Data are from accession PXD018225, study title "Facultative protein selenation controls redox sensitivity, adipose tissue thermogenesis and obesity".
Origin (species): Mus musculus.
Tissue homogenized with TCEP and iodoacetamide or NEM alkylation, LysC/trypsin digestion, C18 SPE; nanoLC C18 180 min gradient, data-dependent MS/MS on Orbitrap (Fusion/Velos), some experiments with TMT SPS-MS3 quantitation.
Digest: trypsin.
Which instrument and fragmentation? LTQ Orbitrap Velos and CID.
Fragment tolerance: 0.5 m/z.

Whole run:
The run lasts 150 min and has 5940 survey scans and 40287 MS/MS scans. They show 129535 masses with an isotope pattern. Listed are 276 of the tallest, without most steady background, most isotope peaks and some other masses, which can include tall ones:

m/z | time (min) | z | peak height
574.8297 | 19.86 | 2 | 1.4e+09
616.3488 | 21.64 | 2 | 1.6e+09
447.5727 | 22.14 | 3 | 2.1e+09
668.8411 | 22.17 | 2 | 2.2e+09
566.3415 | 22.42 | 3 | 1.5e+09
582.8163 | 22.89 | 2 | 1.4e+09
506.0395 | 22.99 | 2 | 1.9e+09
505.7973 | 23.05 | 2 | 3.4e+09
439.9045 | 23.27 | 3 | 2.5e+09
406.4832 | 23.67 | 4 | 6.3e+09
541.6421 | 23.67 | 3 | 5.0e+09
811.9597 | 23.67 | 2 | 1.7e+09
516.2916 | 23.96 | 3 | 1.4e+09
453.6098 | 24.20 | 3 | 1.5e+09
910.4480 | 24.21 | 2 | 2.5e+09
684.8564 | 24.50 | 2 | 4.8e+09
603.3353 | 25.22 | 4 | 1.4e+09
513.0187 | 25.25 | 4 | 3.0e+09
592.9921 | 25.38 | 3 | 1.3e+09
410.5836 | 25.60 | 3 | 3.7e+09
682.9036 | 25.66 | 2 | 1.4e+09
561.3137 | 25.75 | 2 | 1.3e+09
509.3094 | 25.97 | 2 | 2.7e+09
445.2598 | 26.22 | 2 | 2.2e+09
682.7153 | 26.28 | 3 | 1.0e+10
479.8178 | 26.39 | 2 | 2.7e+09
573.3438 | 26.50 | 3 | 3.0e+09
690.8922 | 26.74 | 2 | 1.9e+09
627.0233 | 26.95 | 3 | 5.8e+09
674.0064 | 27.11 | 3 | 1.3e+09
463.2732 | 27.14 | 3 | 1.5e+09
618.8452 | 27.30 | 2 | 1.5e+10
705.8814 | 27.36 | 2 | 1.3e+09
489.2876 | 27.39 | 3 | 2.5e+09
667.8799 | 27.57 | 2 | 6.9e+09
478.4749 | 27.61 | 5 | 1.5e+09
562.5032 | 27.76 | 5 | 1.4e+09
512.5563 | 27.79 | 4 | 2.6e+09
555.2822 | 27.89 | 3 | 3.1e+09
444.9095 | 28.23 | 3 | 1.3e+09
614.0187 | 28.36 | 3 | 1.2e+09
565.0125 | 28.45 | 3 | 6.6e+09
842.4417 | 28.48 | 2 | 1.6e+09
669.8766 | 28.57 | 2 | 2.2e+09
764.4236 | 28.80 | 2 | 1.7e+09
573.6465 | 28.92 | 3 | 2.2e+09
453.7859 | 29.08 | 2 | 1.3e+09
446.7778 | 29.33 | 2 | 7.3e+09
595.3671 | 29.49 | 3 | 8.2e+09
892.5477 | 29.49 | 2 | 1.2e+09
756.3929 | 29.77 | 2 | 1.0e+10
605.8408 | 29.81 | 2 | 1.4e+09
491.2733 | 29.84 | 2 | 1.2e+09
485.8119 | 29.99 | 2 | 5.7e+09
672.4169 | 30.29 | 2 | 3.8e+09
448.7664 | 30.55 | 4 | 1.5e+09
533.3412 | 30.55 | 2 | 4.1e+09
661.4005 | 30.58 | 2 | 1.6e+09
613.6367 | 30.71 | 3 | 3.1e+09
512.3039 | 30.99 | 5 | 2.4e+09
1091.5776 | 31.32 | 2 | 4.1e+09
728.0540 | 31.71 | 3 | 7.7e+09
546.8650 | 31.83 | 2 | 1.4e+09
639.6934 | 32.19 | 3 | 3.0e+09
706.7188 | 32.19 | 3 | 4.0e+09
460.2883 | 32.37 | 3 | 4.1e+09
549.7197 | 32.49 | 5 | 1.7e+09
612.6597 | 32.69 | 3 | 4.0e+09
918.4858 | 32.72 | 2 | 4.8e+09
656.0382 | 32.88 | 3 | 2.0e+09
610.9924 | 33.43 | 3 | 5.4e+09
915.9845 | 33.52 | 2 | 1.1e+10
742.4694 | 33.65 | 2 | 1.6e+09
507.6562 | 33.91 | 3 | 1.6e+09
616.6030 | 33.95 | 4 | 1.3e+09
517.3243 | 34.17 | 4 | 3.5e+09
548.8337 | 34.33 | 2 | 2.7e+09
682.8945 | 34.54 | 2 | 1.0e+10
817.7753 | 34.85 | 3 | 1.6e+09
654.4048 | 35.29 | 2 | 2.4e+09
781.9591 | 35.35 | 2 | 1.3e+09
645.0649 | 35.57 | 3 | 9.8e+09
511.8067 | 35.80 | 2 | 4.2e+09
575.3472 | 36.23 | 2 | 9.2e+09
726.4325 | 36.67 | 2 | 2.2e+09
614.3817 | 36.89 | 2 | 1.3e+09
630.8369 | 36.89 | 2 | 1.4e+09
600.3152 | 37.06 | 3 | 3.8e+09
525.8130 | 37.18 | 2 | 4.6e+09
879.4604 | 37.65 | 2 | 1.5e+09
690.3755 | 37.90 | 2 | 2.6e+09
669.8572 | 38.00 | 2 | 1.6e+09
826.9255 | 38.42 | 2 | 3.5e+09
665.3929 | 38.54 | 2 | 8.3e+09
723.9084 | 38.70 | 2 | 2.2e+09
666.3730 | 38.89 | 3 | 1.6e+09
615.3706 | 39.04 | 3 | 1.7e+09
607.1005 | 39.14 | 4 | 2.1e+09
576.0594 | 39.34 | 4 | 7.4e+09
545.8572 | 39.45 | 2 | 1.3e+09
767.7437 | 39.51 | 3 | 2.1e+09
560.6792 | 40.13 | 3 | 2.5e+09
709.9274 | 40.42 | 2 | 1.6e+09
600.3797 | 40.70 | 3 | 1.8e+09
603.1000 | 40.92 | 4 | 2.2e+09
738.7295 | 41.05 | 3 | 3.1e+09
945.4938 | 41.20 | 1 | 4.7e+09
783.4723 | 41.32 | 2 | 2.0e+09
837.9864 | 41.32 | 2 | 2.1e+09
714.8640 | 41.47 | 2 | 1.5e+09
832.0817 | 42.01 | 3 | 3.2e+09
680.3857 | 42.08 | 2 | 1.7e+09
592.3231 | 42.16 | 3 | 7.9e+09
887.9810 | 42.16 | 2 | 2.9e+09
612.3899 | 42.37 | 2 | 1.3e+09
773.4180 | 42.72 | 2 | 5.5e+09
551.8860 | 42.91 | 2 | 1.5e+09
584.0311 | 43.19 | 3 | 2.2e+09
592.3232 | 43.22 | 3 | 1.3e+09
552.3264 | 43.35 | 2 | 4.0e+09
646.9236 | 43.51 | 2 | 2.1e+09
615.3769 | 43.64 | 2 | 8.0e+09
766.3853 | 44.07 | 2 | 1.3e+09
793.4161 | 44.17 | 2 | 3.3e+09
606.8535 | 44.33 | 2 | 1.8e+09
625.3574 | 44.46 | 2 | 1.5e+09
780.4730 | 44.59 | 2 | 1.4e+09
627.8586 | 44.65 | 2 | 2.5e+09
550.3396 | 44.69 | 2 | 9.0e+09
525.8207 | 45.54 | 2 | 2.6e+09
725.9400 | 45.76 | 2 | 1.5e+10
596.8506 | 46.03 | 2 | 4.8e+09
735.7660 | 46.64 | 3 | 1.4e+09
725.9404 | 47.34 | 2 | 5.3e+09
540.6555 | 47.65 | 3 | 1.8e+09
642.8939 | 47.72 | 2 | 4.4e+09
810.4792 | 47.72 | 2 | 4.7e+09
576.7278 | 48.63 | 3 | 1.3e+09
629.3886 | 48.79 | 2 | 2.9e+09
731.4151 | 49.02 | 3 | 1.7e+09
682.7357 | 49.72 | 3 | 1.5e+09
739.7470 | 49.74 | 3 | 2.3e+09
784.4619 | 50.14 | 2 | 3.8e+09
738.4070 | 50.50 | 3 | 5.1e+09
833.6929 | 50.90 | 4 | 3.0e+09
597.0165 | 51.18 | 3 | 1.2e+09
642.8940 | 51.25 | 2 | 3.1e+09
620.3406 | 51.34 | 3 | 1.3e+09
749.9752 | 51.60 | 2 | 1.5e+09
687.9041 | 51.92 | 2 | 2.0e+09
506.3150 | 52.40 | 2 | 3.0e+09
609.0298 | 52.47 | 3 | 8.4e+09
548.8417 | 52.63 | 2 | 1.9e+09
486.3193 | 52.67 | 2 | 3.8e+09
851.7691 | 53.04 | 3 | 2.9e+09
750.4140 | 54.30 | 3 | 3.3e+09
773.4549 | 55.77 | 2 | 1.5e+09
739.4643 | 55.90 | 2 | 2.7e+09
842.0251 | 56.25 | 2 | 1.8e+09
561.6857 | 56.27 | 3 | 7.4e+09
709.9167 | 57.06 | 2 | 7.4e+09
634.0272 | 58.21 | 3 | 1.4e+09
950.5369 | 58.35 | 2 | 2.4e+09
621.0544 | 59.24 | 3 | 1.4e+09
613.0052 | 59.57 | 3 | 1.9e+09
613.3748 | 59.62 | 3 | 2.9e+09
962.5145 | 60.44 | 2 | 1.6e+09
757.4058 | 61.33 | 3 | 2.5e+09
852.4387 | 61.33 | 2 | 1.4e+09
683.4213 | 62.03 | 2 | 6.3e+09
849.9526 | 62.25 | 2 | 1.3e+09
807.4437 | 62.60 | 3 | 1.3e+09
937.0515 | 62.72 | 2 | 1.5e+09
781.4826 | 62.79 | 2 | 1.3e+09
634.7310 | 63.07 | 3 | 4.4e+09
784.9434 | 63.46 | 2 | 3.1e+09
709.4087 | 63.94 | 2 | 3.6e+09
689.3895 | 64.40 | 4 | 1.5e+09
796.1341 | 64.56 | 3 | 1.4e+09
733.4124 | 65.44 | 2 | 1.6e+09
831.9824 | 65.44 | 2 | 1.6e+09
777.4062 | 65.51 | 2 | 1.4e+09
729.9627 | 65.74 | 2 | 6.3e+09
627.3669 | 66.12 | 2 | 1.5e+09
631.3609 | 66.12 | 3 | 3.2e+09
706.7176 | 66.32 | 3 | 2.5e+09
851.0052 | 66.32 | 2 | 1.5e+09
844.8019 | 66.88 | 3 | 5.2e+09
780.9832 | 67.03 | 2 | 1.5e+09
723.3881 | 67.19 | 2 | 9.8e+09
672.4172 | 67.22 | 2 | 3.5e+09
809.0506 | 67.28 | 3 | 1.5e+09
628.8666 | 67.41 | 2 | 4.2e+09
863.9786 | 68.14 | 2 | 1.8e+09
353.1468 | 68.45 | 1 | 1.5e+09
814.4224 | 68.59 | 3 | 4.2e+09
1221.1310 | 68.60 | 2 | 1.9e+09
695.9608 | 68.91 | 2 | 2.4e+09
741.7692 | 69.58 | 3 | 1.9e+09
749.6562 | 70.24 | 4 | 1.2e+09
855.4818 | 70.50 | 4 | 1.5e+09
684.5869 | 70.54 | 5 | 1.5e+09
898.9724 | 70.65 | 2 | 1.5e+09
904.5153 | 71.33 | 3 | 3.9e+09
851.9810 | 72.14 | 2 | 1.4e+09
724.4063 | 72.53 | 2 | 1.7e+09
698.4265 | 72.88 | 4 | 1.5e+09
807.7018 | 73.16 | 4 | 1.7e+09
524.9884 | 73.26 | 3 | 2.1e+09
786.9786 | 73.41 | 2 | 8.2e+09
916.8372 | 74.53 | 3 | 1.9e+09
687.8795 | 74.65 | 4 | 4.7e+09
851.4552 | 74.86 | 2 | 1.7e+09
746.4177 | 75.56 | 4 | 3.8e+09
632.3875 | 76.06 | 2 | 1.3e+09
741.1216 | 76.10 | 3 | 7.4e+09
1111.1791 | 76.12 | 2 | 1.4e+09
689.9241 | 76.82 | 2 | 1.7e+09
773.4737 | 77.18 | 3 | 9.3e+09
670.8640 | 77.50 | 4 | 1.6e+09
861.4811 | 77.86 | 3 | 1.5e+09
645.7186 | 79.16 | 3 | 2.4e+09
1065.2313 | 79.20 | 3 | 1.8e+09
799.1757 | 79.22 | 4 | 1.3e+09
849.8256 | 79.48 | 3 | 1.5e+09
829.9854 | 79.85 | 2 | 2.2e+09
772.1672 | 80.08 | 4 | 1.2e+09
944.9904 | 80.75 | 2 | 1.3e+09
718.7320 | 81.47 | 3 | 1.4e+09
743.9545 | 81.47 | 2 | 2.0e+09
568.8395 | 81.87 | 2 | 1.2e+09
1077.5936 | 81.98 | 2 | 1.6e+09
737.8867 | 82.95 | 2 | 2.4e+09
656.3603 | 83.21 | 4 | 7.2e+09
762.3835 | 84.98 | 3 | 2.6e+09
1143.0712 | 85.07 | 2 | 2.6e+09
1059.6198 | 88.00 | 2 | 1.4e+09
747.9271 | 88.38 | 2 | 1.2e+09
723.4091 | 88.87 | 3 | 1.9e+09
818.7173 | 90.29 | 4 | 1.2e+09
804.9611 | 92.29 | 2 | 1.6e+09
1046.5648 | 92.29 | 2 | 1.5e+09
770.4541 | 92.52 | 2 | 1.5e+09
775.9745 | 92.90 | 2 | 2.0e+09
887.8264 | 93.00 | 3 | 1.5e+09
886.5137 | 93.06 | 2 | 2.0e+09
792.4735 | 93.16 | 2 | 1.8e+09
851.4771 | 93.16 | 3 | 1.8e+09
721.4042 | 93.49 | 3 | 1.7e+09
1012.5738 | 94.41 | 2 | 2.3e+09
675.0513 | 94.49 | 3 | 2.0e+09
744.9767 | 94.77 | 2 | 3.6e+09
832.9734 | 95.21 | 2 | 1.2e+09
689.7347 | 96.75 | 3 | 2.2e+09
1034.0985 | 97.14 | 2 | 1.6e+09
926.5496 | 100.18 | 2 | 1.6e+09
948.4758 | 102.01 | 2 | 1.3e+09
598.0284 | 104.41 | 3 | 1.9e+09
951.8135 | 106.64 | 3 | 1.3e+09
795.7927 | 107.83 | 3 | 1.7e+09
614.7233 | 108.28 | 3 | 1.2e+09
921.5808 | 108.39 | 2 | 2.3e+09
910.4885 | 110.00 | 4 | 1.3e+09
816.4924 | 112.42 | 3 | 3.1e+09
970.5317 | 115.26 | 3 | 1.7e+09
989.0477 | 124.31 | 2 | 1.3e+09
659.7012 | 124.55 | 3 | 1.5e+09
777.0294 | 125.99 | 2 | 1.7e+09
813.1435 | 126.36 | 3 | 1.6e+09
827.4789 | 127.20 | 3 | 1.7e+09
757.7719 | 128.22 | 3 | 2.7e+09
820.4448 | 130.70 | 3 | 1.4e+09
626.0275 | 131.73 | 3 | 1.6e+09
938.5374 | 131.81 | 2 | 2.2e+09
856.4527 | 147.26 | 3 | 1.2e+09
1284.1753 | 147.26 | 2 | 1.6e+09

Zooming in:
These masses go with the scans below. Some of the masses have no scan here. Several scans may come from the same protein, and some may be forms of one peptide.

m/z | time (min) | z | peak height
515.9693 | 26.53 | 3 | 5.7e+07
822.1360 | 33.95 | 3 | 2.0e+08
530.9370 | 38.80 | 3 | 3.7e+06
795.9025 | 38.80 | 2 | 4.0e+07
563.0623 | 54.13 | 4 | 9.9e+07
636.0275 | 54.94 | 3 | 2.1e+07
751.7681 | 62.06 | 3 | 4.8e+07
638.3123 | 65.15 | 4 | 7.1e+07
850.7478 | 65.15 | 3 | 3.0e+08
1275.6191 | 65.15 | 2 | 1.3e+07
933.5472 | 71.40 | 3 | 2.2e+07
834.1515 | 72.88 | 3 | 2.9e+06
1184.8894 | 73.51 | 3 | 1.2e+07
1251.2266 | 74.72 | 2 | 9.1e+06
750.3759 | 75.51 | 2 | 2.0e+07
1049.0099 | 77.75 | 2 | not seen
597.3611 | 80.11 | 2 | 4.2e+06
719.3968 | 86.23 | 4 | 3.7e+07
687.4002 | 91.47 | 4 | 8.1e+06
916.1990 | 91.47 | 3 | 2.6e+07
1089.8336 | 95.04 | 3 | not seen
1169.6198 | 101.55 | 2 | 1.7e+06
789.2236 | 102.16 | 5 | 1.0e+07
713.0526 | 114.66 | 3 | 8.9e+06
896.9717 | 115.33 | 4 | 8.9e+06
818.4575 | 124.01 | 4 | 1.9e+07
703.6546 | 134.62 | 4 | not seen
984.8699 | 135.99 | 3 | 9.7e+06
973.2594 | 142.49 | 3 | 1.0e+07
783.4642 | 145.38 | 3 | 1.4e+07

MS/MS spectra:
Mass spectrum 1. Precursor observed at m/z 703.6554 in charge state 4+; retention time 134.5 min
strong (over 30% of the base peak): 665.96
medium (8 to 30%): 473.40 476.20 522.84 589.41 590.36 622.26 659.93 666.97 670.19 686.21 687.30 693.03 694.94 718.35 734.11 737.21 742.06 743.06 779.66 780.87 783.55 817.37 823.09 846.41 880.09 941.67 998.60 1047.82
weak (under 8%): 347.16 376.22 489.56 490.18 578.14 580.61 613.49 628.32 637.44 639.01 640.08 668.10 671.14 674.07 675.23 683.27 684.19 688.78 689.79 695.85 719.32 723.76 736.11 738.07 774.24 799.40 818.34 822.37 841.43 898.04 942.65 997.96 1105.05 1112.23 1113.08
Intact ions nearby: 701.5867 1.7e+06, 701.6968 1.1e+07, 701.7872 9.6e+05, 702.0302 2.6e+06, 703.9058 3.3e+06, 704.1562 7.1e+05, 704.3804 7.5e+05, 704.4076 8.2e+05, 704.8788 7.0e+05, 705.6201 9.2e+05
Matched peaks: 347.16 is y3, 476.20 is y4, 589.41 is y5, 718.35 is y6, 817.37 is y7, 522.84 is y9++, 737.21 is y14++, 670.19 is b8++, 734.11 is b10++, 783.55 is b11++, 941.67 is b14++, 665.96 is b15+++, 1047.82 is b16++, 1112.23 is b17++, 799.40 is y7-H2O, 693.03 is y13-H2O++, 719.32 is y6 isotope, 818.34 is y7 isotope
Peptide matches:
* [TMT6plex]-K[TMT6plex]PGLEELLAGVDSNLVELEATR - confident
Protein: E3 ubiquitin-protein ligase TRIM56 (Trim56, Q80VI1)

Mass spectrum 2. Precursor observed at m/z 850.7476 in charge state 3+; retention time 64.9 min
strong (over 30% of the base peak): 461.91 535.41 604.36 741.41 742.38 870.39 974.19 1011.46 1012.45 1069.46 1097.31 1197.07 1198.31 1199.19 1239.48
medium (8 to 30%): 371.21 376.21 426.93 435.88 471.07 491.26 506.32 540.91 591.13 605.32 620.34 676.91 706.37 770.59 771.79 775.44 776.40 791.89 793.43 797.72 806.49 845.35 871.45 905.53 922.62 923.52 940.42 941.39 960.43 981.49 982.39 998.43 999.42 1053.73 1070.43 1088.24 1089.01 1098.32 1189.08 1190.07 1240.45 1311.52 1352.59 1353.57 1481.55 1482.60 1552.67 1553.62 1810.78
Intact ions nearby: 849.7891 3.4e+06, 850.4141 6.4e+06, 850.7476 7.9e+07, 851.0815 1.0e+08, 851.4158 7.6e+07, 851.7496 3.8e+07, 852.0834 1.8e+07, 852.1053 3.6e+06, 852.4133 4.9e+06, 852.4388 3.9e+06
Matched peaks: 376.21 is y1, 604.36 is y2, 371.21 is y3++, 870.39 is y4, 435.88 is y4++, 998.43 is y5, 1069.46 is y6, 535.41 is y6++, 1311.52 is y8, 770.59 is y9++, 1053.73 is y14++, 1097.31 is y15++, 706.37 is b4, 793.43 is b5, 940.42 is b6, 1011.46 is b7, 506.32 is b7++, 1239.48 is b8, 620.34 is b8++, 1352.59 is b9, 676.91 is b9++, 1481.55 is b10, 1552.67 is b11, 905.53 is b13++, 974.19 is b14++, 981.49 is y5-NH3, 741.41 is y3 or b10++, 1088.24 is b15++ or y15-H2O++, 605.32 is y2 isotope, 871.45 is y4 isotope, 941.39 is b6 isotope, 982.39 is y5-NH3 isotope, 999.42 is y5 isotope, 1012.45 is b7 isotope, 1070.43 is y6 isotope, 1240.45 is b8 isotope, 1482.60 is b10 isotope
Peptide matches:
* [TMT6plex]-QSNFSFAC[Nethylmaleimide]LEAQEHC[Nethylmaleimide]K[TMT6plex] - confident
Protein: Malonyl-CoA-acyl carrier protein transacylase, mitochondrial (Mcat, Q8R3F5)

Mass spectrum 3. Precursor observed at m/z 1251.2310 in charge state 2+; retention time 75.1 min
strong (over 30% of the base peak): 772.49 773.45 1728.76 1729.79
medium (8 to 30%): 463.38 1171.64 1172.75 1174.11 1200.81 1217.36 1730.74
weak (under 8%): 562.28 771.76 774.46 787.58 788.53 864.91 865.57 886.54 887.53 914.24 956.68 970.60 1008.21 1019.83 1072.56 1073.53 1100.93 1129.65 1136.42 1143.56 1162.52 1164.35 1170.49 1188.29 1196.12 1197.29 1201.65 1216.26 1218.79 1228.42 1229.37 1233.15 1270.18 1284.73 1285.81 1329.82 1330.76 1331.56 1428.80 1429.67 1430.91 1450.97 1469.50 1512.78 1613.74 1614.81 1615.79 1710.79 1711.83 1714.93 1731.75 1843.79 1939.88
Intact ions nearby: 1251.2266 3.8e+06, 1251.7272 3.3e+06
Matched peaks: 463.38 is y2, 562.28 is y3, 772.49 is y5, 887.53 is y6, 1329.82 is y9, 1428.80 is y10, 1614.81 is y12, 787.58 is b3, 886.54 is b4, 1072.56 is b6, 1171.64 is b7, 1284.73 is b8, 1512.78 is b9, 1613.74 is b10, 1728.76 is b11, 970.60 is y7-H2O, 1710.79 is b11-H2O, 773.45 is y5 isotope, 1073.53 is b6 isotope, 1285.81 is b8 isotope, 1615.79 is y12 isotope
Peptide matches:
* [TMT6plex]-AK[TMT6plex]EVGEVLC[Nethylmaleimide]TDPLVSK[TMT6plex] selected as M+1 - confident
Protein: Succinate-semialdehyde dehydrogenase, mitochondrial (Aldh5a1, Q8BWF0)

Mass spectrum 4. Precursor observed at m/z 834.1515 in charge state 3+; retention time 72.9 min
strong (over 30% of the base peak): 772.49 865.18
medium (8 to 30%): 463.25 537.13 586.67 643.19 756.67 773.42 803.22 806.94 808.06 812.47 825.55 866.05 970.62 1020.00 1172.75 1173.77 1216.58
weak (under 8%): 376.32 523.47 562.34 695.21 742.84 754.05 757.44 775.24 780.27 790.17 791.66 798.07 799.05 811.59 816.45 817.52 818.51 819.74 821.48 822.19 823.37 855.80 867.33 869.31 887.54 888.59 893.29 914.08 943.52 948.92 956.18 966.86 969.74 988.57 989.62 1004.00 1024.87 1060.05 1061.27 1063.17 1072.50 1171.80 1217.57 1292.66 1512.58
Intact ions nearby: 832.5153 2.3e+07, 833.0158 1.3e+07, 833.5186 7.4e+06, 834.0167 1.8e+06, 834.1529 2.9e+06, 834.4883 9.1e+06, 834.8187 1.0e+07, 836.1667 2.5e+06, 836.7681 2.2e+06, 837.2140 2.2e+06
Matched peaks: 376.32 is y1, 463.25 is y2, 562.34 is y3, 772.49 is y5, 887.54 is y6, 988.57 is y7, 1216.58 is y8, 808.06 is y12++, 943.52 is b5, 1072.50 is b6, 537.13 is b6++, 1171.80 is b7, 586.67 is b7++, 643.19 is b8++, 756.67 is b9++, 865.18 is b11++, 1020.00 is b14++, 1063.17 is b15++, 773.42 is y5 isotope, 1217.57 is y8 isotope
Peptide matches:
* [TMT6plex]-AK[TMT6plex]EVGEVLC[Nethylmaleimide]TDPLVSK[TMT6plex] - confident
Protein: Succinate-semialdehyde dehydrogenase, mitochondrial (Aldh5a1, Q8BWF0)

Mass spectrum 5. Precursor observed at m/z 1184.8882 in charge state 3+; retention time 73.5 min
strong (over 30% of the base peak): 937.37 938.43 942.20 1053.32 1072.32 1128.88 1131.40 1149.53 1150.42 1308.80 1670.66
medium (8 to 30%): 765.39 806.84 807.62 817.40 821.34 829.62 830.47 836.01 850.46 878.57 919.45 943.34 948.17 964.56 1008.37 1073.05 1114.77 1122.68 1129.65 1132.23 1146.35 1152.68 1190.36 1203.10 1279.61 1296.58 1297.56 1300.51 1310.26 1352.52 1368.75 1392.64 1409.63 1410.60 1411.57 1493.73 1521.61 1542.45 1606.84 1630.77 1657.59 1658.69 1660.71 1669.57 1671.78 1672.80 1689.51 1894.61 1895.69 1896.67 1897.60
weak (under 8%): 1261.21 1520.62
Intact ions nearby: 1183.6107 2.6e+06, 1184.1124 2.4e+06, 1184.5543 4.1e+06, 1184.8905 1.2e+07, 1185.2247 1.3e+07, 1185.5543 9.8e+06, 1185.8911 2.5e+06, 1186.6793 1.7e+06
Matched peaks: 850.46 is y8, 937.37 is y9, 1149.53 is y11, 1296.58 is y12, 1409.63 is y13, 948.17 is y17++, 1368.75 is y23++, 817.40 is b5, 1150.42 is b7, 1521.61 is b10, 1658.69 is b11, 878.57 is b12++, 942.20 is b13++, 1072.32 is b15++, 1128.88 is b16++, 1308.80 is b19++, 1392.64 is b9 or y13-NH3, 1410.60 is y13 isotope
Peptide matches:
* [TMT6plex]-EAEEEFWQNQ[Deamidated]HPQPYIFPDSPGGTSFER - tentative
* [TMT6plex]-EAEEEFWQN[Deamidated]QHPQPYIFPDSPGGTSFER - doubtful
* [TMT6plex]-EAEEEFWQ[Deamidated]NQHPQPYIFPDSPGGTSFER - doubtful
* [TMT6plex]-EAEEEFWQNQHPQPYIFPDSPGGTSFER selected as M+1 - doubtful
Protein: NADH dehydrogenase [ubiquinone] 1 beta subcomplex subunit 9 (Ndufb9, Q9CQJ8)

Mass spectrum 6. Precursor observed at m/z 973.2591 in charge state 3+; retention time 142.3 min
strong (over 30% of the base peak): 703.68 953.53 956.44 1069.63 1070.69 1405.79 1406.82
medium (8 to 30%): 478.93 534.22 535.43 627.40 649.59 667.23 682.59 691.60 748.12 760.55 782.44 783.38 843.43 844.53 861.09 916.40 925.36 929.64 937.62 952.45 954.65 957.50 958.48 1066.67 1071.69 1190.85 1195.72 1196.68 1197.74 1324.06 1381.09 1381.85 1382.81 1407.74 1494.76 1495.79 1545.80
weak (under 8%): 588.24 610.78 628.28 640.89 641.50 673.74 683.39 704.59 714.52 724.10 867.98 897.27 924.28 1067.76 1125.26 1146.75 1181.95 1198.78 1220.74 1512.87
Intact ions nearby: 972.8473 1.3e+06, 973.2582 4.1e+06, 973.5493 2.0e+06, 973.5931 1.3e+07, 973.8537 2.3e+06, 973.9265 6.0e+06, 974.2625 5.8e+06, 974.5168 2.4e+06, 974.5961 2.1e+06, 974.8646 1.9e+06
Matched peaks: 953.53 is y6, 1066.67 is y7, 1195.72 is y8, 1405.79 is y10, 703.68 is y10++, 861.09 is y13++, 925.36 is y14++, 1181.95 is y19++, 627.40 is b4, 714.52 is b5, 843.43 is b6, 956.44 is b7, 1069.63 is b8, 535.43 is b8++, 1197.74 is b9, 1512.87 is b12, 1324.06 is b20++, 748.12 is b12-H2O++, 844.53 is b6 isotope, 954.65 is y6 isotope, 957.50 is b7 isotope, 1067.76 is y7 isotope, 1070.69 is b8 isotope, 1198.78 is b9 isotope, 1406.82 is y10 isotope
Peptide matches:
* [TMT6plex]-LNVASELIQTTIPLELPQVK[TMT6plex]PR - confident
Protein: Cell death regulator Aven (Aven, Q9D9K3)

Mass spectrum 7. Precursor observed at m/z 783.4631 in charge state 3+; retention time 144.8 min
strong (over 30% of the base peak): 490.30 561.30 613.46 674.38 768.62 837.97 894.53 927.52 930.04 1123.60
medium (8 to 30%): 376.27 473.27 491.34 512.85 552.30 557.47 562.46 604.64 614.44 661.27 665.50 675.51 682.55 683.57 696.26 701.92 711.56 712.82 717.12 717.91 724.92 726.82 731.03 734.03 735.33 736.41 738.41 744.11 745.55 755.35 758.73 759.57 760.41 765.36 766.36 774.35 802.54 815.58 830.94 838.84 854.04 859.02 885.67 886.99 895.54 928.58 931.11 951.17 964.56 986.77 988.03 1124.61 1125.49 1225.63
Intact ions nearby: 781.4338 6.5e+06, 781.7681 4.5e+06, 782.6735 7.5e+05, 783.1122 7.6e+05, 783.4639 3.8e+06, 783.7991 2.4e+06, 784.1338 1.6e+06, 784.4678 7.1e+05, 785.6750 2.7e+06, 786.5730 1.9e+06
Matched peaks: 376.27 is y1, 490.30 is y2, 561.30 is y3, 674.38 is y4, 1225.63 is y8, 613.46 is y8++, 711.56 is y10++, 557.47 is b3, 927.52 is b7, 512.85 is b8++, 1123.60 is b9, 724.92 is b11++, 837.97 is b13++, 894.53 is b14++, 930.04 is b15++, 473.27 is y2-NH3, 491.34 is y2 isotope, 675.51 is y4 isotope, 928.58 is b7 isotope, 1124.61 is b9 isotope
Peptide matches:
* [TMT6plex]-LTLPSGEPVPC[Nethylmaleimide]LLLANK[TMT6plex] - fairly confident
Protein: Ras-related protein Rab-7L1 (Rab29, Q91YQ1)

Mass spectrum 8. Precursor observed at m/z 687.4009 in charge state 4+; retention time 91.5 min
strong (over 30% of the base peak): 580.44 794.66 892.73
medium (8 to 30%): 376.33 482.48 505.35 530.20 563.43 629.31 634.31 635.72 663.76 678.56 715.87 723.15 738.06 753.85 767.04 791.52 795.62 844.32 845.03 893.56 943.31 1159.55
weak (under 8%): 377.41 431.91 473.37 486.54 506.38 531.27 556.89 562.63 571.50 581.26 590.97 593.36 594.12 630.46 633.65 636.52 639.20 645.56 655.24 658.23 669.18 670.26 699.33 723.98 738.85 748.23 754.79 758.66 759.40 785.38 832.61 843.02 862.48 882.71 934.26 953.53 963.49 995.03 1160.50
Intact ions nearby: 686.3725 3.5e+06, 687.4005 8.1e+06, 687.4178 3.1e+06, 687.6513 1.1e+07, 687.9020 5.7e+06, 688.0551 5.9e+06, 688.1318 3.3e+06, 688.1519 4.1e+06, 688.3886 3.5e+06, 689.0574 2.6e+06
Matched peaks: 376.33 is y1, 505.35 is y2, 634.31 is y3, 862.48 is y4, 963.49 is y5, 482.48 is y5++, 1159.55 is y7, 580.44 is y7++, 738.06 is b9++, 794.66 is b10++, 843.02 is b11++, 892.73 is b12++, 943.31 is b13++, 844.32 is y4-H2O, 377.41 is y1 isotope, 506.38 is y2 isotope, 1160.50 is y7 isotope
Peptide matches:
* [TMT6plex]-LTK[TMT6plex]PTLFTNIPVTC[Nethylmaleimide]EEK[TMT6plex] - confident
Protein: Trafficking protein particle complex subunit 13 (Trappc13, Q3TIR1)

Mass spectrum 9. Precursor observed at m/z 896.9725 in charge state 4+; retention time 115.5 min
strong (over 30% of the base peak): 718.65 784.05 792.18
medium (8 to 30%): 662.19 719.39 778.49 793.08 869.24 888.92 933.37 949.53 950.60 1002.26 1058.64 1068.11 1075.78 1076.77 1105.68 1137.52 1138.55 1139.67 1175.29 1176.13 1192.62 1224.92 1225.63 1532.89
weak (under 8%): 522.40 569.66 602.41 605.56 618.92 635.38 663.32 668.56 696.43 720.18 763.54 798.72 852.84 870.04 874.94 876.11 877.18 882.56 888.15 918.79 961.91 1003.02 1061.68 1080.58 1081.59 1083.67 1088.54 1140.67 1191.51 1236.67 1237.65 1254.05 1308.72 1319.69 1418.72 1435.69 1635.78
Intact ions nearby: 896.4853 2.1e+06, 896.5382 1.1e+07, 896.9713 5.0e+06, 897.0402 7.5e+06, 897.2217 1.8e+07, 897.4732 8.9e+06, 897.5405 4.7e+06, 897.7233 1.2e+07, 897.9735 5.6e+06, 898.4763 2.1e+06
Matched peaks: 522.40 is y4, 635.38 is y5, 949.53 is y9, 1080.58 is y10, 1137.52 is y11, 1236.67 is y12, 618.92 is y12++, 1002.26 is y19++, 605.56 is b8++, 662.19 is b9++, 792.18 is b11++, 869.24 is b13++, 933.37 is b14++, 1139.67 is b17++, 1175.29 is b18++, 1224.92 is b19++, 1105.68 is b28+++, 778.49 is b5-NH3, 1192.62 is b8-NH3, 718.65 is b10++ or y14++, 1075.78 is y20++ or b16++, 950.60 is y9 isotope, 1138.55 is y11 isotope, 1237.65 is y12 isotope
Peptide matches:
* [TMT6plex]-RPPSQC[Nethylmaleimide]SVLLFPGQGC[Nethylmaleimide]QAVGMGSGLLHLPR - confident
Protein: Malonyl-CoA-acyl carrier protein transacylase, mitochondrial (Mcat, Q8R3F5)

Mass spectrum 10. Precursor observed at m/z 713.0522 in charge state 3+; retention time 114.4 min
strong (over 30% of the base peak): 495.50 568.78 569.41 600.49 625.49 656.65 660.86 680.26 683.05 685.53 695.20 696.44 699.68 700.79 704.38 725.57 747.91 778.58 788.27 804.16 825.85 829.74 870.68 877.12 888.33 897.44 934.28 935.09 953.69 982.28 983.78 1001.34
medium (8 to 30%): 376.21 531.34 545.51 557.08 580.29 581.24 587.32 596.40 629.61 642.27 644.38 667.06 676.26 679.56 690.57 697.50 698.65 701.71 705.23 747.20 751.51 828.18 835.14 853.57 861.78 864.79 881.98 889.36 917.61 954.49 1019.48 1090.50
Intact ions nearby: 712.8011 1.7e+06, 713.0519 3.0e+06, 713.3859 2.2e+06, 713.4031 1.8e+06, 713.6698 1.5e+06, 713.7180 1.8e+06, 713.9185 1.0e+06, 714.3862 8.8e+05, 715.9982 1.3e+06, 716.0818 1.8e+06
Matched peaks: 531.34 is y5, 644.38 is y6, 888.33 is y8, 1001.34 is y9, 495.50 is b6++, 568.78 is b7++, 625.49 is b8++, 683.05 is b9++, 804.16 is b11++, 861.78 is b12++, 897.44 is b13++, 953.69 is b14++, 982.28 is b15++, 889.36 is y8 isotope
Peptide matches:
* [TMT6plex]-HAPC[Nethylmaleimide]ILFIDEIDAIGR - confident
Protein: Mitochondrial inner membrane m-AAA protease component AFG3L1 (Afg3l1, Q920A7)

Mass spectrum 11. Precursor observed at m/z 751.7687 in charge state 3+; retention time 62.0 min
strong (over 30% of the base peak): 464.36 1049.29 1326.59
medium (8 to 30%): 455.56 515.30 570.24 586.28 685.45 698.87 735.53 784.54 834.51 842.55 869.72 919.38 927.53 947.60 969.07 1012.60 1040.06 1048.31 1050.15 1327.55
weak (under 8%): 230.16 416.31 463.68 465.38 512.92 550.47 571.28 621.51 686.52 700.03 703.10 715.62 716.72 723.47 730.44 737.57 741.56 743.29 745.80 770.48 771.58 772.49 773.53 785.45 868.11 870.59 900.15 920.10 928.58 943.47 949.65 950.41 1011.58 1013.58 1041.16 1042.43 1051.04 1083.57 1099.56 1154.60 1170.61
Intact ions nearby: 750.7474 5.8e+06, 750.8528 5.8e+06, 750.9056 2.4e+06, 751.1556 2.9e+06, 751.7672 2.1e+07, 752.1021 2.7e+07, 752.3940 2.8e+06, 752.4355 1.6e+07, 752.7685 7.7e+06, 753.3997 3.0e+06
Matched peaks: 570.24 is y6, 927.53 is y7, 464.36 is y7++, 1099.56 is y9, 550.47 is y9++, 1170.61 is y10, 621.51 is y11++, 735.53 is y12++, 834.51 is y14++, 869.72 is y15++, 919.38 is y16++, 969.07 is y17++, 416.31 is b2, 515.30 is b3, 586.28 is b4, 685.45 is b5, 784.54 is b6, 1012.60 is b7, 1083.57 is b8, 1154.60 is b9, 1326.59 is b11, 842.55 is b12++, 947.60 is b14++, 1011.58 is b16++, 1040.06 is b17++, 571.28 is y6 isotope, 686.52 is b5 isotope, 785.45 is b6 isotope, 928.58 is y7 isotope, 1013.58 is b7 isotope, 1327.55 is b11 isotope
Peptide matches:
* [TMT6plex]-SVVAVVC[Nethylmaleimide]AAGDK[TMT6plex]PIGAGR - confident
Protein: Vascular endothelial growth factor A, long form (Vegfa, Q00731)

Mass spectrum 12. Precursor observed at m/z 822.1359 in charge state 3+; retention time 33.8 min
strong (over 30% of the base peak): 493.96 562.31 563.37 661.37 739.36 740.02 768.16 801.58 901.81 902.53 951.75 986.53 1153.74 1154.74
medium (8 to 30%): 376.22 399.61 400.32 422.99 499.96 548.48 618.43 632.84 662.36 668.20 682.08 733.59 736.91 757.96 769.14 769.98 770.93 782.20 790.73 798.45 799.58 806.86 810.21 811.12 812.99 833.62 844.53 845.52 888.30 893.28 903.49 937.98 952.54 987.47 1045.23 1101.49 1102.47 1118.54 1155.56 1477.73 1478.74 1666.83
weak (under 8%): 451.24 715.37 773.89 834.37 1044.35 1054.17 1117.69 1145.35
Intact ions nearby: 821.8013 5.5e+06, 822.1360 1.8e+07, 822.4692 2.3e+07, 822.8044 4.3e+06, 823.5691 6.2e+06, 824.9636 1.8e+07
Matched peaks: 376.22 is y1, 562.31 is y2, 661.37 is y3, 798.45 is y4, 986.53 is y6, 493.96 is y6++, 1101.49 is y7, 733.59 is y11++, 782.20 is y12++, 810.21 is y13++, 715.37 is b2, 844.53 is b3, 422.99 is b3++, 499.96 is b5++, 548.48 is b6++, 632.84 is b8++, 682.08 is b9++, 1477.73 is b10, 739.36 is b10++, 768.16 is b11++, 833.62 is b12++, 901.81 is b13++, 951.75 is b14++, 773.89 is y12-NH3++, 801.58 is y13-H2O++, 563.37 is y2 isotope, 662.36 is y3 isotope, 845.52 is b3 isotope, 987.47 is y6 isotope, 1102.47 is y7 isotope, 1478.74 is b10 isotope
Peptide matches:
* [TMT6plex]-QK[TMT6plex]EGPPPAVDGMHVWK[TMT6plex] selected as M+1 - confident
Protein: Prenylcysteine oxidase 1 (Pcyox1, Q9CQF9)

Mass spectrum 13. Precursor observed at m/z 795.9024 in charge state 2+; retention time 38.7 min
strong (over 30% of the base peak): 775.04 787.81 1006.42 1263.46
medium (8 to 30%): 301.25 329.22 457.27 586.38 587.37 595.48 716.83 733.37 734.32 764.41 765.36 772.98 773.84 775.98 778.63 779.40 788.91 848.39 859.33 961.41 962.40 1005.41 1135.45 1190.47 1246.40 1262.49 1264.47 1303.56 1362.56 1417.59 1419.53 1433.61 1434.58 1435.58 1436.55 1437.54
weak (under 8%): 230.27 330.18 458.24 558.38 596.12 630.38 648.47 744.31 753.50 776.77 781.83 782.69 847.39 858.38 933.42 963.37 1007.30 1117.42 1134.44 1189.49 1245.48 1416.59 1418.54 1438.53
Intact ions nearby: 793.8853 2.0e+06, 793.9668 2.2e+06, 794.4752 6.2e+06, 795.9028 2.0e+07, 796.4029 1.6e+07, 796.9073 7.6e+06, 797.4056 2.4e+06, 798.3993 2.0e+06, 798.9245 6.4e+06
Matched peaks: 630.38 is y4, 744.31 is y5, 858.38 is y6, 1005.41 is y7, 1134.44 is y8, 1262.49 is y9, 329.22 is b1, 457.27 is b2, 586.38 is b3, 733.37 is b4, 847.39 is b5, 961.41 is b6, 1189.49 is b7, 1416.59 is b9, 1117.42 is y8-NH3, 1245.48 is y9-NH3, 301.25 is a1, 558.38 is a3, 933.42 is a6, 787.81 is parent-NH3++
Peptide matches:
* [TMT6plex]-VQEFNNC[Nethylmaleimide]LNR - confident
Protein: Inactive tyrosine-protein kinase PEAK1 (Peak1, Q69Z38)

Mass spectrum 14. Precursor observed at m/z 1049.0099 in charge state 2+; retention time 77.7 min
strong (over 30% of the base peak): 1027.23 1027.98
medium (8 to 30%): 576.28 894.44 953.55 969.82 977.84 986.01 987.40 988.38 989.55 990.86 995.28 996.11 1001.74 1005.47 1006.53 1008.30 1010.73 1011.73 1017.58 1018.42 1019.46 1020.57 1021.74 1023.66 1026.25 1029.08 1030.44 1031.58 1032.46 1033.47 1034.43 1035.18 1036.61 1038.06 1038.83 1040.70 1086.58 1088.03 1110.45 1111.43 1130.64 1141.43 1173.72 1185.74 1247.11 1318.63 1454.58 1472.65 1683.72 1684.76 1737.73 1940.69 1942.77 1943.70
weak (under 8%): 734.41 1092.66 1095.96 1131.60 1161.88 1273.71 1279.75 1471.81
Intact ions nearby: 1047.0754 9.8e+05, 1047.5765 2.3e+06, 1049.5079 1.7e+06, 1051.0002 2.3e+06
Matched peaks: 987.40 is y7, 1173.72 is y9, 576.28 is b3, 1110.45 is b9, 1092.66 is b9-H2O
Peptide matches:
* [TMT6plex]-MTNGFSGADLTEIC[Nethylmaleimide]QR - fairly confident
Protein: Transitional endoplasmic reticulum ATPase (Vcp, Q01853)

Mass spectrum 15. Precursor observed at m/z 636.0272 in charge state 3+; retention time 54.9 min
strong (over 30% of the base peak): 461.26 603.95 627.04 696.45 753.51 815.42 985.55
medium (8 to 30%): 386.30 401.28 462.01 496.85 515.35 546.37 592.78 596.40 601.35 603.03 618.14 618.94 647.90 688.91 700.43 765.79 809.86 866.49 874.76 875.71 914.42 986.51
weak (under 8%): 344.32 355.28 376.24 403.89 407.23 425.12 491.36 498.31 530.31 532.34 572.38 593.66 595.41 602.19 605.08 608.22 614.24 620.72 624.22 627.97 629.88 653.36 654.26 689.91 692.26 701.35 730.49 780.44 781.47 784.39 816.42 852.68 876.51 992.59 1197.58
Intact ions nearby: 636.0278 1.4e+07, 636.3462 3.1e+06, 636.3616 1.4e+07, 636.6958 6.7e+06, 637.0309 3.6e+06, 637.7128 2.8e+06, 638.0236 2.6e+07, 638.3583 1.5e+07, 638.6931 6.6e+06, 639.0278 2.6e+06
Matched peaks: 401.28 is y3, 530.31 is y4, 601.35 is y5, 700.43 is y6, 815.42 is y7, 914.42 is y8, 985.55 is y9, 1197.58 is y11, 647.90 is y12++, 696.45 is y13++, 386.30 is b1, 515.35 is b2, 355.28 is b4++, 403.89 is b5++, 461.26 is b6++, 992.59 is b7, 496.85 is b7++, 546.37 is b8++, 603.95 is b9++, 653.36 is b10++, 688.91 is b11++, 753.51 is b12++, 809.86 is b13++, 866.49 is b14++, 498.31 is b2-NH3, 602.19 is y5 isotope, 701.35 is y6 isotope, 816.42 is y7 isotope, 986.51 is y9 isotope
Peptide matches:
* [TMT6plex]-REPPPDAVDVAELLR - confident
Protein: Malonyl-CoA-acyl carrier protein transacylase, mitochondrial (Mcat, Q8R3F5)

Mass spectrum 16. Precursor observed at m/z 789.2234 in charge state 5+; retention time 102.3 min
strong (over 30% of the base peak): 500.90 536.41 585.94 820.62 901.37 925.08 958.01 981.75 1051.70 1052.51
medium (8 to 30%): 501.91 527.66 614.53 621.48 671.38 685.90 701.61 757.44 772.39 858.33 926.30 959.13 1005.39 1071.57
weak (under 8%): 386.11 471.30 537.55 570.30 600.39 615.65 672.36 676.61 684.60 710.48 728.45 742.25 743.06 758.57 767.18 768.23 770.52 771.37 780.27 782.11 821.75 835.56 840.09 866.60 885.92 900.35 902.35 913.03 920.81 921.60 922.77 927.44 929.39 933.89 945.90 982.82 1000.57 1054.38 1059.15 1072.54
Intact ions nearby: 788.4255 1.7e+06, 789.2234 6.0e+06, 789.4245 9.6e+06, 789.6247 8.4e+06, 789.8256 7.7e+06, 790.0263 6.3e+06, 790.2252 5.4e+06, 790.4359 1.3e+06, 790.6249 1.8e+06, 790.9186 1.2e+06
Matched peaks: 1051.70 is y14++, 701.61 is y14+++, 820.62 is y15+++, 858.33 is y16+++, 901.37 is y17+++, 925.08 is y18+++, 958.01 is y19+++, 981.75 is y20+++, 1005.39 is y21+++, 570.30 is b3, 728.45 is b5, 929.39 is b7, 1000.57 is b8, 500.90 is b8++, 1071.57 is b9, 536.41 is b9++, 585.94 is b10++, 621.48 is b11++, 685.90 is b12++, 710.48 is b5-H2O, 1072.54 is b9 isotope
Peptide matches:
* [TMT6plex]-LNLSASNAAVAELK[TMT6plex]PDC[Nethylmaleimide]C[Nethylmaleimide]IDDVIHHEVK[TMT6plex] - fairly confident
Protein: Trafficking protein particle complex subunit 13 (Trappc13, Q3TIR1)

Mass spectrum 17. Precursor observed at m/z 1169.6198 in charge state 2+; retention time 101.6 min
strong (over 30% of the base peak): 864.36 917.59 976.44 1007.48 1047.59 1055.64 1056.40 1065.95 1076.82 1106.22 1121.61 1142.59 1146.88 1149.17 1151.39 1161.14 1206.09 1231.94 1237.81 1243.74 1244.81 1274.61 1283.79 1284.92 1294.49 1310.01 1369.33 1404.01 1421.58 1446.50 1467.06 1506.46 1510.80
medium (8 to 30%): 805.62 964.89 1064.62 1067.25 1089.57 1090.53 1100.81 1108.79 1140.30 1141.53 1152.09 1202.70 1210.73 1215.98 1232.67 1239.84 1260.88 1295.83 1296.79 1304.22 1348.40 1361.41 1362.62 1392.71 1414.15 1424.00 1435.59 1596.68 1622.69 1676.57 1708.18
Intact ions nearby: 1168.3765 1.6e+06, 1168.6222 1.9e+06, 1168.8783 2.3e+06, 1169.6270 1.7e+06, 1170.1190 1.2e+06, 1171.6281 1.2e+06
Matched peaks: 976.44 is y9, 1089.57 is y10, 1274.61 is y12, 1421.58 is y13, 917.59 is b6, 1064.62 is b7, 1121.61 is b8, 1362.62 is b10, 1047.59 is b7-NH3, 1232.67 is b9-NH3
Peptide matches:
* [TMT6plex]-VAEQLFFGQITTGAQDDLR - fairly confident
Protein: Mitochondrial inner membrane m-AAA protease component AFG3L1 (Afg3l1, Q920A7)

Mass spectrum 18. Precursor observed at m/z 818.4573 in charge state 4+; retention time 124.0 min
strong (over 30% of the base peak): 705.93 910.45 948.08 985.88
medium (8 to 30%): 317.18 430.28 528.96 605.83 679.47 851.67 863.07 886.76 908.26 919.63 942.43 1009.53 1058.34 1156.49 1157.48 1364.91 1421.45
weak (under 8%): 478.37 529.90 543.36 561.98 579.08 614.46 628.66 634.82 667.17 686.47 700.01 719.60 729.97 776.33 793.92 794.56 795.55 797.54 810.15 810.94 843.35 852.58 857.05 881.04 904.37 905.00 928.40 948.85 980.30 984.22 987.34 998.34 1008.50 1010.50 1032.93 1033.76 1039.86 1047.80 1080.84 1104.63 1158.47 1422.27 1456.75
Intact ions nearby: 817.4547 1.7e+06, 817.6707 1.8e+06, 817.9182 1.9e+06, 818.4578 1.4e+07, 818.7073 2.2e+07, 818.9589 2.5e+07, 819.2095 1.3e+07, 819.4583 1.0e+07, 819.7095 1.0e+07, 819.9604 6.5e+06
Matched peaks: 317.18 is y3, 430.28 is y4, 543.36 is y5, 614.46 is y6, 928.40 is y9, 1156.49 is y10, 1456.75 is y13, 478.37 is b5++, 528.96 is b6++, 605.83 is b8++, 679.47 is b9++, 729.97 is b10++, 851.67 is b13++, 908.26 is b14++, 1008.50 is b16++, 1058.34 is b17++, 1364.91 is b22++, 1421.45 is b23++, 797.54 is y8-NH3, 942.43 is b15-H2O++, 910.45 is y9-H2O or b22+++, 1157.48 is y10 isotope
Peptide matches:
* [TMT6plex]-K[TMT6plex]LAALTPGFTGADISNVC[Nethylmaleimide]NEAALIAAR - confident
Protein: Mitochondrial inner membrane m-AAA protease component AFG3L1 (Afg3l1, Q920A7)

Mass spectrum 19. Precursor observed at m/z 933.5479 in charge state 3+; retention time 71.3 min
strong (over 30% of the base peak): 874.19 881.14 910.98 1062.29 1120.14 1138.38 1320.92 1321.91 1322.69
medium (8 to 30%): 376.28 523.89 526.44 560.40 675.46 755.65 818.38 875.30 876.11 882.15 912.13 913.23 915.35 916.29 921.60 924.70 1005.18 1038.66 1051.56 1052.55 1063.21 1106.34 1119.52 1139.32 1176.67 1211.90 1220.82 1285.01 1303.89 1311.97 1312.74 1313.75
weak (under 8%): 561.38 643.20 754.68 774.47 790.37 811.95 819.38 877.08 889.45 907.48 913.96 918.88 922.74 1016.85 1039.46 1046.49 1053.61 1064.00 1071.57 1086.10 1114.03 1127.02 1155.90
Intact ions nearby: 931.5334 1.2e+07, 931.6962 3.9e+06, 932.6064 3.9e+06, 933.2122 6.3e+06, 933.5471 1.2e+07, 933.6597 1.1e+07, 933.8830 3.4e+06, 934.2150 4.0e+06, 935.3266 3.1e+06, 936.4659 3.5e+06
Matched peaks: 376.28 is y1, 560.40 is y3, 675.46 is y4, 790.37 is y5, 874.19 is y11++, 1106.34 is y14++, 1051.56 is b4, 526.44 is b4++, 1062.29 is b11++, 1119.52 is b12++, 1211.90 is b14++, 561.38 is y3 isotope, 1052.55 is b4 isotope
Peptide matches:
* [TMT6plex]-K[TMT6plex]WYDLMIQNK[TMT6plex]DDLAK[TMT6plex] selected as M+1 - leaning
Protein: Succinate-semialdehyde dehydrogenase, mitochondrial (Aldh5a1, Q8BWF0), if the peptide is right

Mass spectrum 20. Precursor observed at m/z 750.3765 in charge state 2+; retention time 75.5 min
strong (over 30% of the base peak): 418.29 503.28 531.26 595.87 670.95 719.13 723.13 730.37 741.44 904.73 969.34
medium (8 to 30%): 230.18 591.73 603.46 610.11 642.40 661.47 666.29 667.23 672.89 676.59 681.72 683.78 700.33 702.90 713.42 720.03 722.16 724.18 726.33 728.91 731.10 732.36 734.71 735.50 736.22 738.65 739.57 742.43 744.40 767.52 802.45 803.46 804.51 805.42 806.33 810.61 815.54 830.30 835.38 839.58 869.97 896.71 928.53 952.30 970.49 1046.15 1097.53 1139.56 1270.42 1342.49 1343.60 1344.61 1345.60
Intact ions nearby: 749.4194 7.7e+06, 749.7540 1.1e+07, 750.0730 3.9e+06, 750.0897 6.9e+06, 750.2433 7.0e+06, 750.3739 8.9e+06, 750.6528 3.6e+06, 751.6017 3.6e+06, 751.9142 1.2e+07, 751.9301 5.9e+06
Matched peaks: 969.34 is y7, 1139.56 is y9, 418.29 is b2, 1097.53 is b8, 503.28 is a3, 713.42 is a5, 531.26 is y4 or b3, 970.49 is y7 isotope
Peptide matches:
* [TMT6plex]-MGIPIC[Nethylmaleimide]GAC[Nethylmaleimide]R - confident
Protein: LIM and senescent cell antigen-like-containing domain protein 2 (Lims2, Q91XD2)

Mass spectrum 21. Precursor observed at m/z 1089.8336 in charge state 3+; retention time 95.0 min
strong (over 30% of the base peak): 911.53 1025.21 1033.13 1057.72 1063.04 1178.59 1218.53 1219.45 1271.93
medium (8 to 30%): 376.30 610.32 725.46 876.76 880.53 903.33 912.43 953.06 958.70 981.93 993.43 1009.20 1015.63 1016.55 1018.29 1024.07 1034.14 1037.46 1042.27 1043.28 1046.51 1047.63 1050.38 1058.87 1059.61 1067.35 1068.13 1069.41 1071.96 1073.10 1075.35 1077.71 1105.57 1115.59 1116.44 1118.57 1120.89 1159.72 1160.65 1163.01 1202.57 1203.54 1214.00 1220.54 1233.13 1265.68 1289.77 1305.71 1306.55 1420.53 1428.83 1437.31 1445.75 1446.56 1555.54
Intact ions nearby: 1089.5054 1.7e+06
Matched peaks: 376.30 is y1, 610.32 is y3, 725.46 is y4, 911.53 is y5, 1115.59 is y7, 1202.57 is y8, 1445.75 is y10, 981.93 is y15++, 1105.57 is b8, 1218.53 is b9, 1305.71 is b10, 1420.53 is b11, 1033.13 is b17++, 1271.93 is b21++, 1446.56 is b24++, 1068.13 is b18-H2O++, 912.43 is y5 isotope, 1116.44 is y7 isotope, 1203.54 is y8 isotope, 1219.45 is b9 isotope, 1306.55 is b10 isotope
Peptide matches:
* [TMT6plex]-ADM[Oxidation]ANEDLLSDGTN[Deamidated]ENESGFWDSFK[TMT6plex] - tentative
* [TMT6plex]-ADM[Oxidation]AN[Deamidated]EDLLSDGTNENESGFWDSFK[TMT6plex] - doubtful
* [TMT6plex]-ADM[Oxidation]ANEDLLSDGTNEN[Deamidated]ESGFWDSFK[TMT6plex] - doubtful
The site of the modification is ambiguous.
Protein: UDP-glucose:glycoprotein glucosyltransferase 1 (Uggt1, Q6P5E4)

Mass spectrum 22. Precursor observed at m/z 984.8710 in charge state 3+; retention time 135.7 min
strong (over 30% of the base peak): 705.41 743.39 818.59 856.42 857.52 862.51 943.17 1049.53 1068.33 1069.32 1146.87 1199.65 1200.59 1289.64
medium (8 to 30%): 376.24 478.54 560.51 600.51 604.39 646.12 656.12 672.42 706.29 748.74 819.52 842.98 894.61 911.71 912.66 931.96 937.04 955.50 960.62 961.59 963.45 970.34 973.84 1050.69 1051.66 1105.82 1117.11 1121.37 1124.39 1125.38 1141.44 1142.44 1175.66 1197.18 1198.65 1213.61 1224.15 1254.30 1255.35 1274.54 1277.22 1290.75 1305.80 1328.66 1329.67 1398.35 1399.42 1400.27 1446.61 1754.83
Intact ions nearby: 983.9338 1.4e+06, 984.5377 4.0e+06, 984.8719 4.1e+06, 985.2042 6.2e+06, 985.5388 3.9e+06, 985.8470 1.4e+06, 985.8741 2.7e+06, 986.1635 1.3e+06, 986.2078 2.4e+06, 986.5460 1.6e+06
Matched peaks: 376.24 is y1, 604.39 is y2, 705.41 is y3, 818.59 is y4, 955.50 is y5, 478.54 is y5++, 1199.65 is y7, 600.51 is y7++, 1328.66 is y8, 842.98 is y11++, 943.17 is y13++, 1105.82 is y16++, 1141.44 is y17++, 1305.80 is y20++, 672.42 is b4, 743.39 is b5, 856.42 is b6, 748.74 is b12++, 1068.33 is b17++, 1124.39 is b18++, 1289.64 is b20++, 706.29 is y3 isotope, 819.52 is y4 isotope, 857.52 is b6 isotope, 1329.67 is y8 isotope
Peptide matches:
* [TMT6plex]-LSLEAIPDTVNLEEPFHITC[Nethylmaleimide]K[TMT6plex] - confident
Protein: Trafficking protein particle complex subunit 13 (Trappc13, Q3TIR1)

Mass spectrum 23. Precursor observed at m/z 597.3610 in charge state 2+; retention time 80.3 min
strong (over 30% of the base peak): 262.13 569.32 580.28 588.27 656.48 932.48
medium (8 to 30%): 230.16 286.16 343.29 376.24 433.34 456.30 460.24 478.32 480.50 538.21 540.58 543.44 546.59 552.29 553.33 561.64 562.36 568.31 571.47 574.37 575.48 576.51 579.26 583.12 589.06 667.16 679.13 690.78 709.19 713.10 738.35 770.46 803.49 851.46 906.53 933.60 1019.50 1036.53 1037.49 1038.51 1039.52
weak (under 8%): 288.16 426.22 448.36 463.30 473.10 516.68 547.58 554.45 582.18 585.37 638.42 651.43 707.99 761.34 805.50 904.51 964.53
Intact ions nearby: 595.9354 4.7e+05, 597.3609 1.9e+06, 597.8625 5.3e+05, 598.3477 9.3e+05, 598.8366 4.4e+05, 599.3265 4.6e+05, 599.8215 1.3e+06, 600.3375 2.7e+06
Matched peaks: 262.13 is y2, 538.21 is y4, 651.43 is y5, 738.35 is y6, 851.46 is y7, 426.22 is y7++, 343.29 is b1, 456.30 is b2, 543.44 is b3, 656.48 is b4, 803.49 is b5, 932.48 is b6, 1019.50 is b7, 638.42 is b4-H2O, 904.51 is a6, 588.27 is parent-H2O++, 933.60 is b6 isotope
Peptide matches:
* [TMT6plex]-LLSIFESR - confident
Protein: Erythroid differentiation-related factor 1 (Edrf1, Q6GQV7)

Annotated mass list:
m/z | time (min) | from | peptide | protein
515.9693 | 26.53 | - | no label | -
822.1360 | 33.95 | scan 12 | [TMT6plex]-QK[TMT6plex]EGPPPAVDGMHVWK[TMT6plex] selected as M+1 | Pcyox1
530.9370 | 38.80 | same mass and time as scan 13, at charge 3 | [TMT6plex]-VQEFNNC[Nethylmaleimide]LNR | Peak1
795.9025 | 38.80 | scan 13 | [TMT6plex]-VQEFNNC[Nethylmaleimide]LNR | Peak1
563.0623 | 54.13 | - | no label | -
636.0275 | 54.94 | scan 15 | [TMT6plex]-REPPPDAVDVAELLR | Mcat
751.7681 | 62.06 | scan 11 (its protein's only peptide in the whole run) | [TMT6plex]-SVVAVVC[Nethylmaleimide]AAGDK[TMT6plex]PIGAGR | Vegfa (rests on one peptide)
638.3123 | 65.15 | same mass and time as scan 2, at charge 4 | [TMT6plex]-QSNFSFAC[Nethylmaleimide]LEAQEHC[Nethylmaleimide]K[TMT6plex] | Mcat
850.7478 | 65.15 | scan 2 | [TMT6plex]-QSNFSFAC[Nethylmaleimide]LEAQEHC[Nethylmaleimide]K[TMT6plex] | Mcat
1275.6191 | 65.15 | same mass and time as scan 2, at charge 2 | [TMT6plex]-QSNFSFAC[Nethylmaleimide]LEAQEHC[Nethylmaleimide]K[TMT6plex] | Mcat
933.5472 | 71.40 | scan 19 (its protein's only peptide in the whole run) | [TMT6plex]-K[TMT6plex]WYDLMIQNK[TMT6plex]DDLAK[TMT6plex] selected as M+1 (uncertain) | Aldh5a1, if the peptide is right (rests on one peptide)
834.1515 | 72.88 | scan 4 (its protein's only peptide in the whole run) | [TMT6plex]-AK[TMT6plex]EVGEVLC[Nethylmaleimide]TDPLVSK[TMT6plex] | Aldh5a1 (rests on one peptide)
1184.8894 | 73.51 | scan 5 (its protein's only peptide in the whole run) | [TMT6plex]-EAEEEFWQNQ[Deamidated]HPQPYIFPDSPGGTSFER (modification uncertain) | Ndufb9 (rests on one peptide)
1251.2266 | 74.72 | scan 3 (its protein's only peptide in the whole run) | [TMT6plex]-AK[TMT6plex]EVGEVLC[Nethylmaleimide]TDPLVSK[TMT6plex] selected as M+1 | Aldh5a1 (rests on one peptide)
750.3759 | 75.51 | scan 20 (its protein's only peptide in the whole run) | [TMT6plex]-MGIPIC[Nethylmaleimide]GAC[Nethylmaleimide]R | Lims2 (rests on one peptide)
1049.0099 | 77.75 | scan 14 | [TMT6plex]-MTNGFSGADLTEIC[Nethylmaleimide]QR | Vcp
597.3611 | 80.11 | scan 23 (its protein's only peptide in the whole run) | [TMT6plex]-LLSIFESR | Edrf1 (rests on one peptide)
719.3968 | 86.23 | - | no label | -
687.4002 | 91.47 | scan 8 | [TMT6plex]-LTK[TMT6plex]PTLFTNIPVTC[Nethylmaleimide]EEK[TMT6plex] | Trappc13
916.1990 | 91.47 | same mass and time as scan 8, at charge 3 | [TMT6plex]-LTK[TMT6plex]PTLFTNIPVTC[Nethylmaleimide]EEK[TMT6plex] | Trappc13
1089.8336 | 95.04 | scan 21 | [TMT6plex]-ADM[Oxidation]ANEDLLSDGTN[Deamidated]ENESGFWDSFK[TMT6plex] (site uncertain) | Uggt1
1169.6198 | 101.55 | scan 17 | [TMT6plex]-VAEQLFFGQITTGAQDDLR | Afg3l1
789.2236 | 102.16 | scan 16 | [TMT6plex]-LNLSASNAAVAELK[TMT6plex]PDC[Nethylmaleimide]C[Nethylmaleimide]IDDVIHHEVK[TMT6plex] | Trappc13
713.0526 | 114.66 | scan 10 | [TMT6plex]-HAPC[Nethylmaleimide]ILFIDEIDAIGR | Afg3l1
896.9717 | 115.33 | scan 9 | [TMT6plex]-RPPSQC[Nethylmaleimide]SVLLFPGQGC[Nethylmaleimide]QAVGMGSGLLHLPR | Mcat
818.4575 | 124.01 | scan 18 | [TMT6plex]-K[TMT6plex]LAALTPGFTGADISNVC[Nethylmaleimide]NEAALIAAR | Afg3l1
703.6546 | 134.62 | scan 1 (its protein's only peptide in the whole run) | [TMT6plex]-K[TMT6plex]PGLEELLAGVDSNLVELEATR | Trim56 (rests on one peptide)
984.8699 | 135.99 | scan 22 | [TMT6plex]-LSLEAIPDTVNLEEPFHITC[Nethylmaleimide]K[TMT6plex] | Trappc13
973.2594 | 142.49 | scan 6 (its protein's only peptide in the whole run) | [TMT6plex]-LNVASELIQTTIPLELPQVK[TMT6plex]PR | Aven (rests on one peptide)
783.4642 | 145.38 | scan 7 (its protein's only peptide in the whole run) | [TMT6plex]-LTLPSGEPVPC[Nethylmaleimide]LLLANK[TMT6plex] | Rab29 (rests on one peptide)

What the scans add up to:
- Scans 2, 9 and 15: 3 peptides of Malonyl-CoA-acyl carrier protein transacylase, mitochondrial (Mcat, Q8R3F5). These scans cover residues 24-38, 55-84 and 199-214 of its 381 residues.
- Scans 8, 16 and 22: 3 peptides of Trafficking protein particle complex subunit 13 (Trappc13, Q3TIR1). These scans cover residues 19-35, 110-137 and 308-328 of its 417 residues.
- Scans 10, 17 and 18: 3 peptides of Mitochondrial inner membrane m-AAA protease component AFG3L1 (Afg3l1, Q920A7). These scans cover residues 391-406, 500-526 and 625-643 of its 789 residues.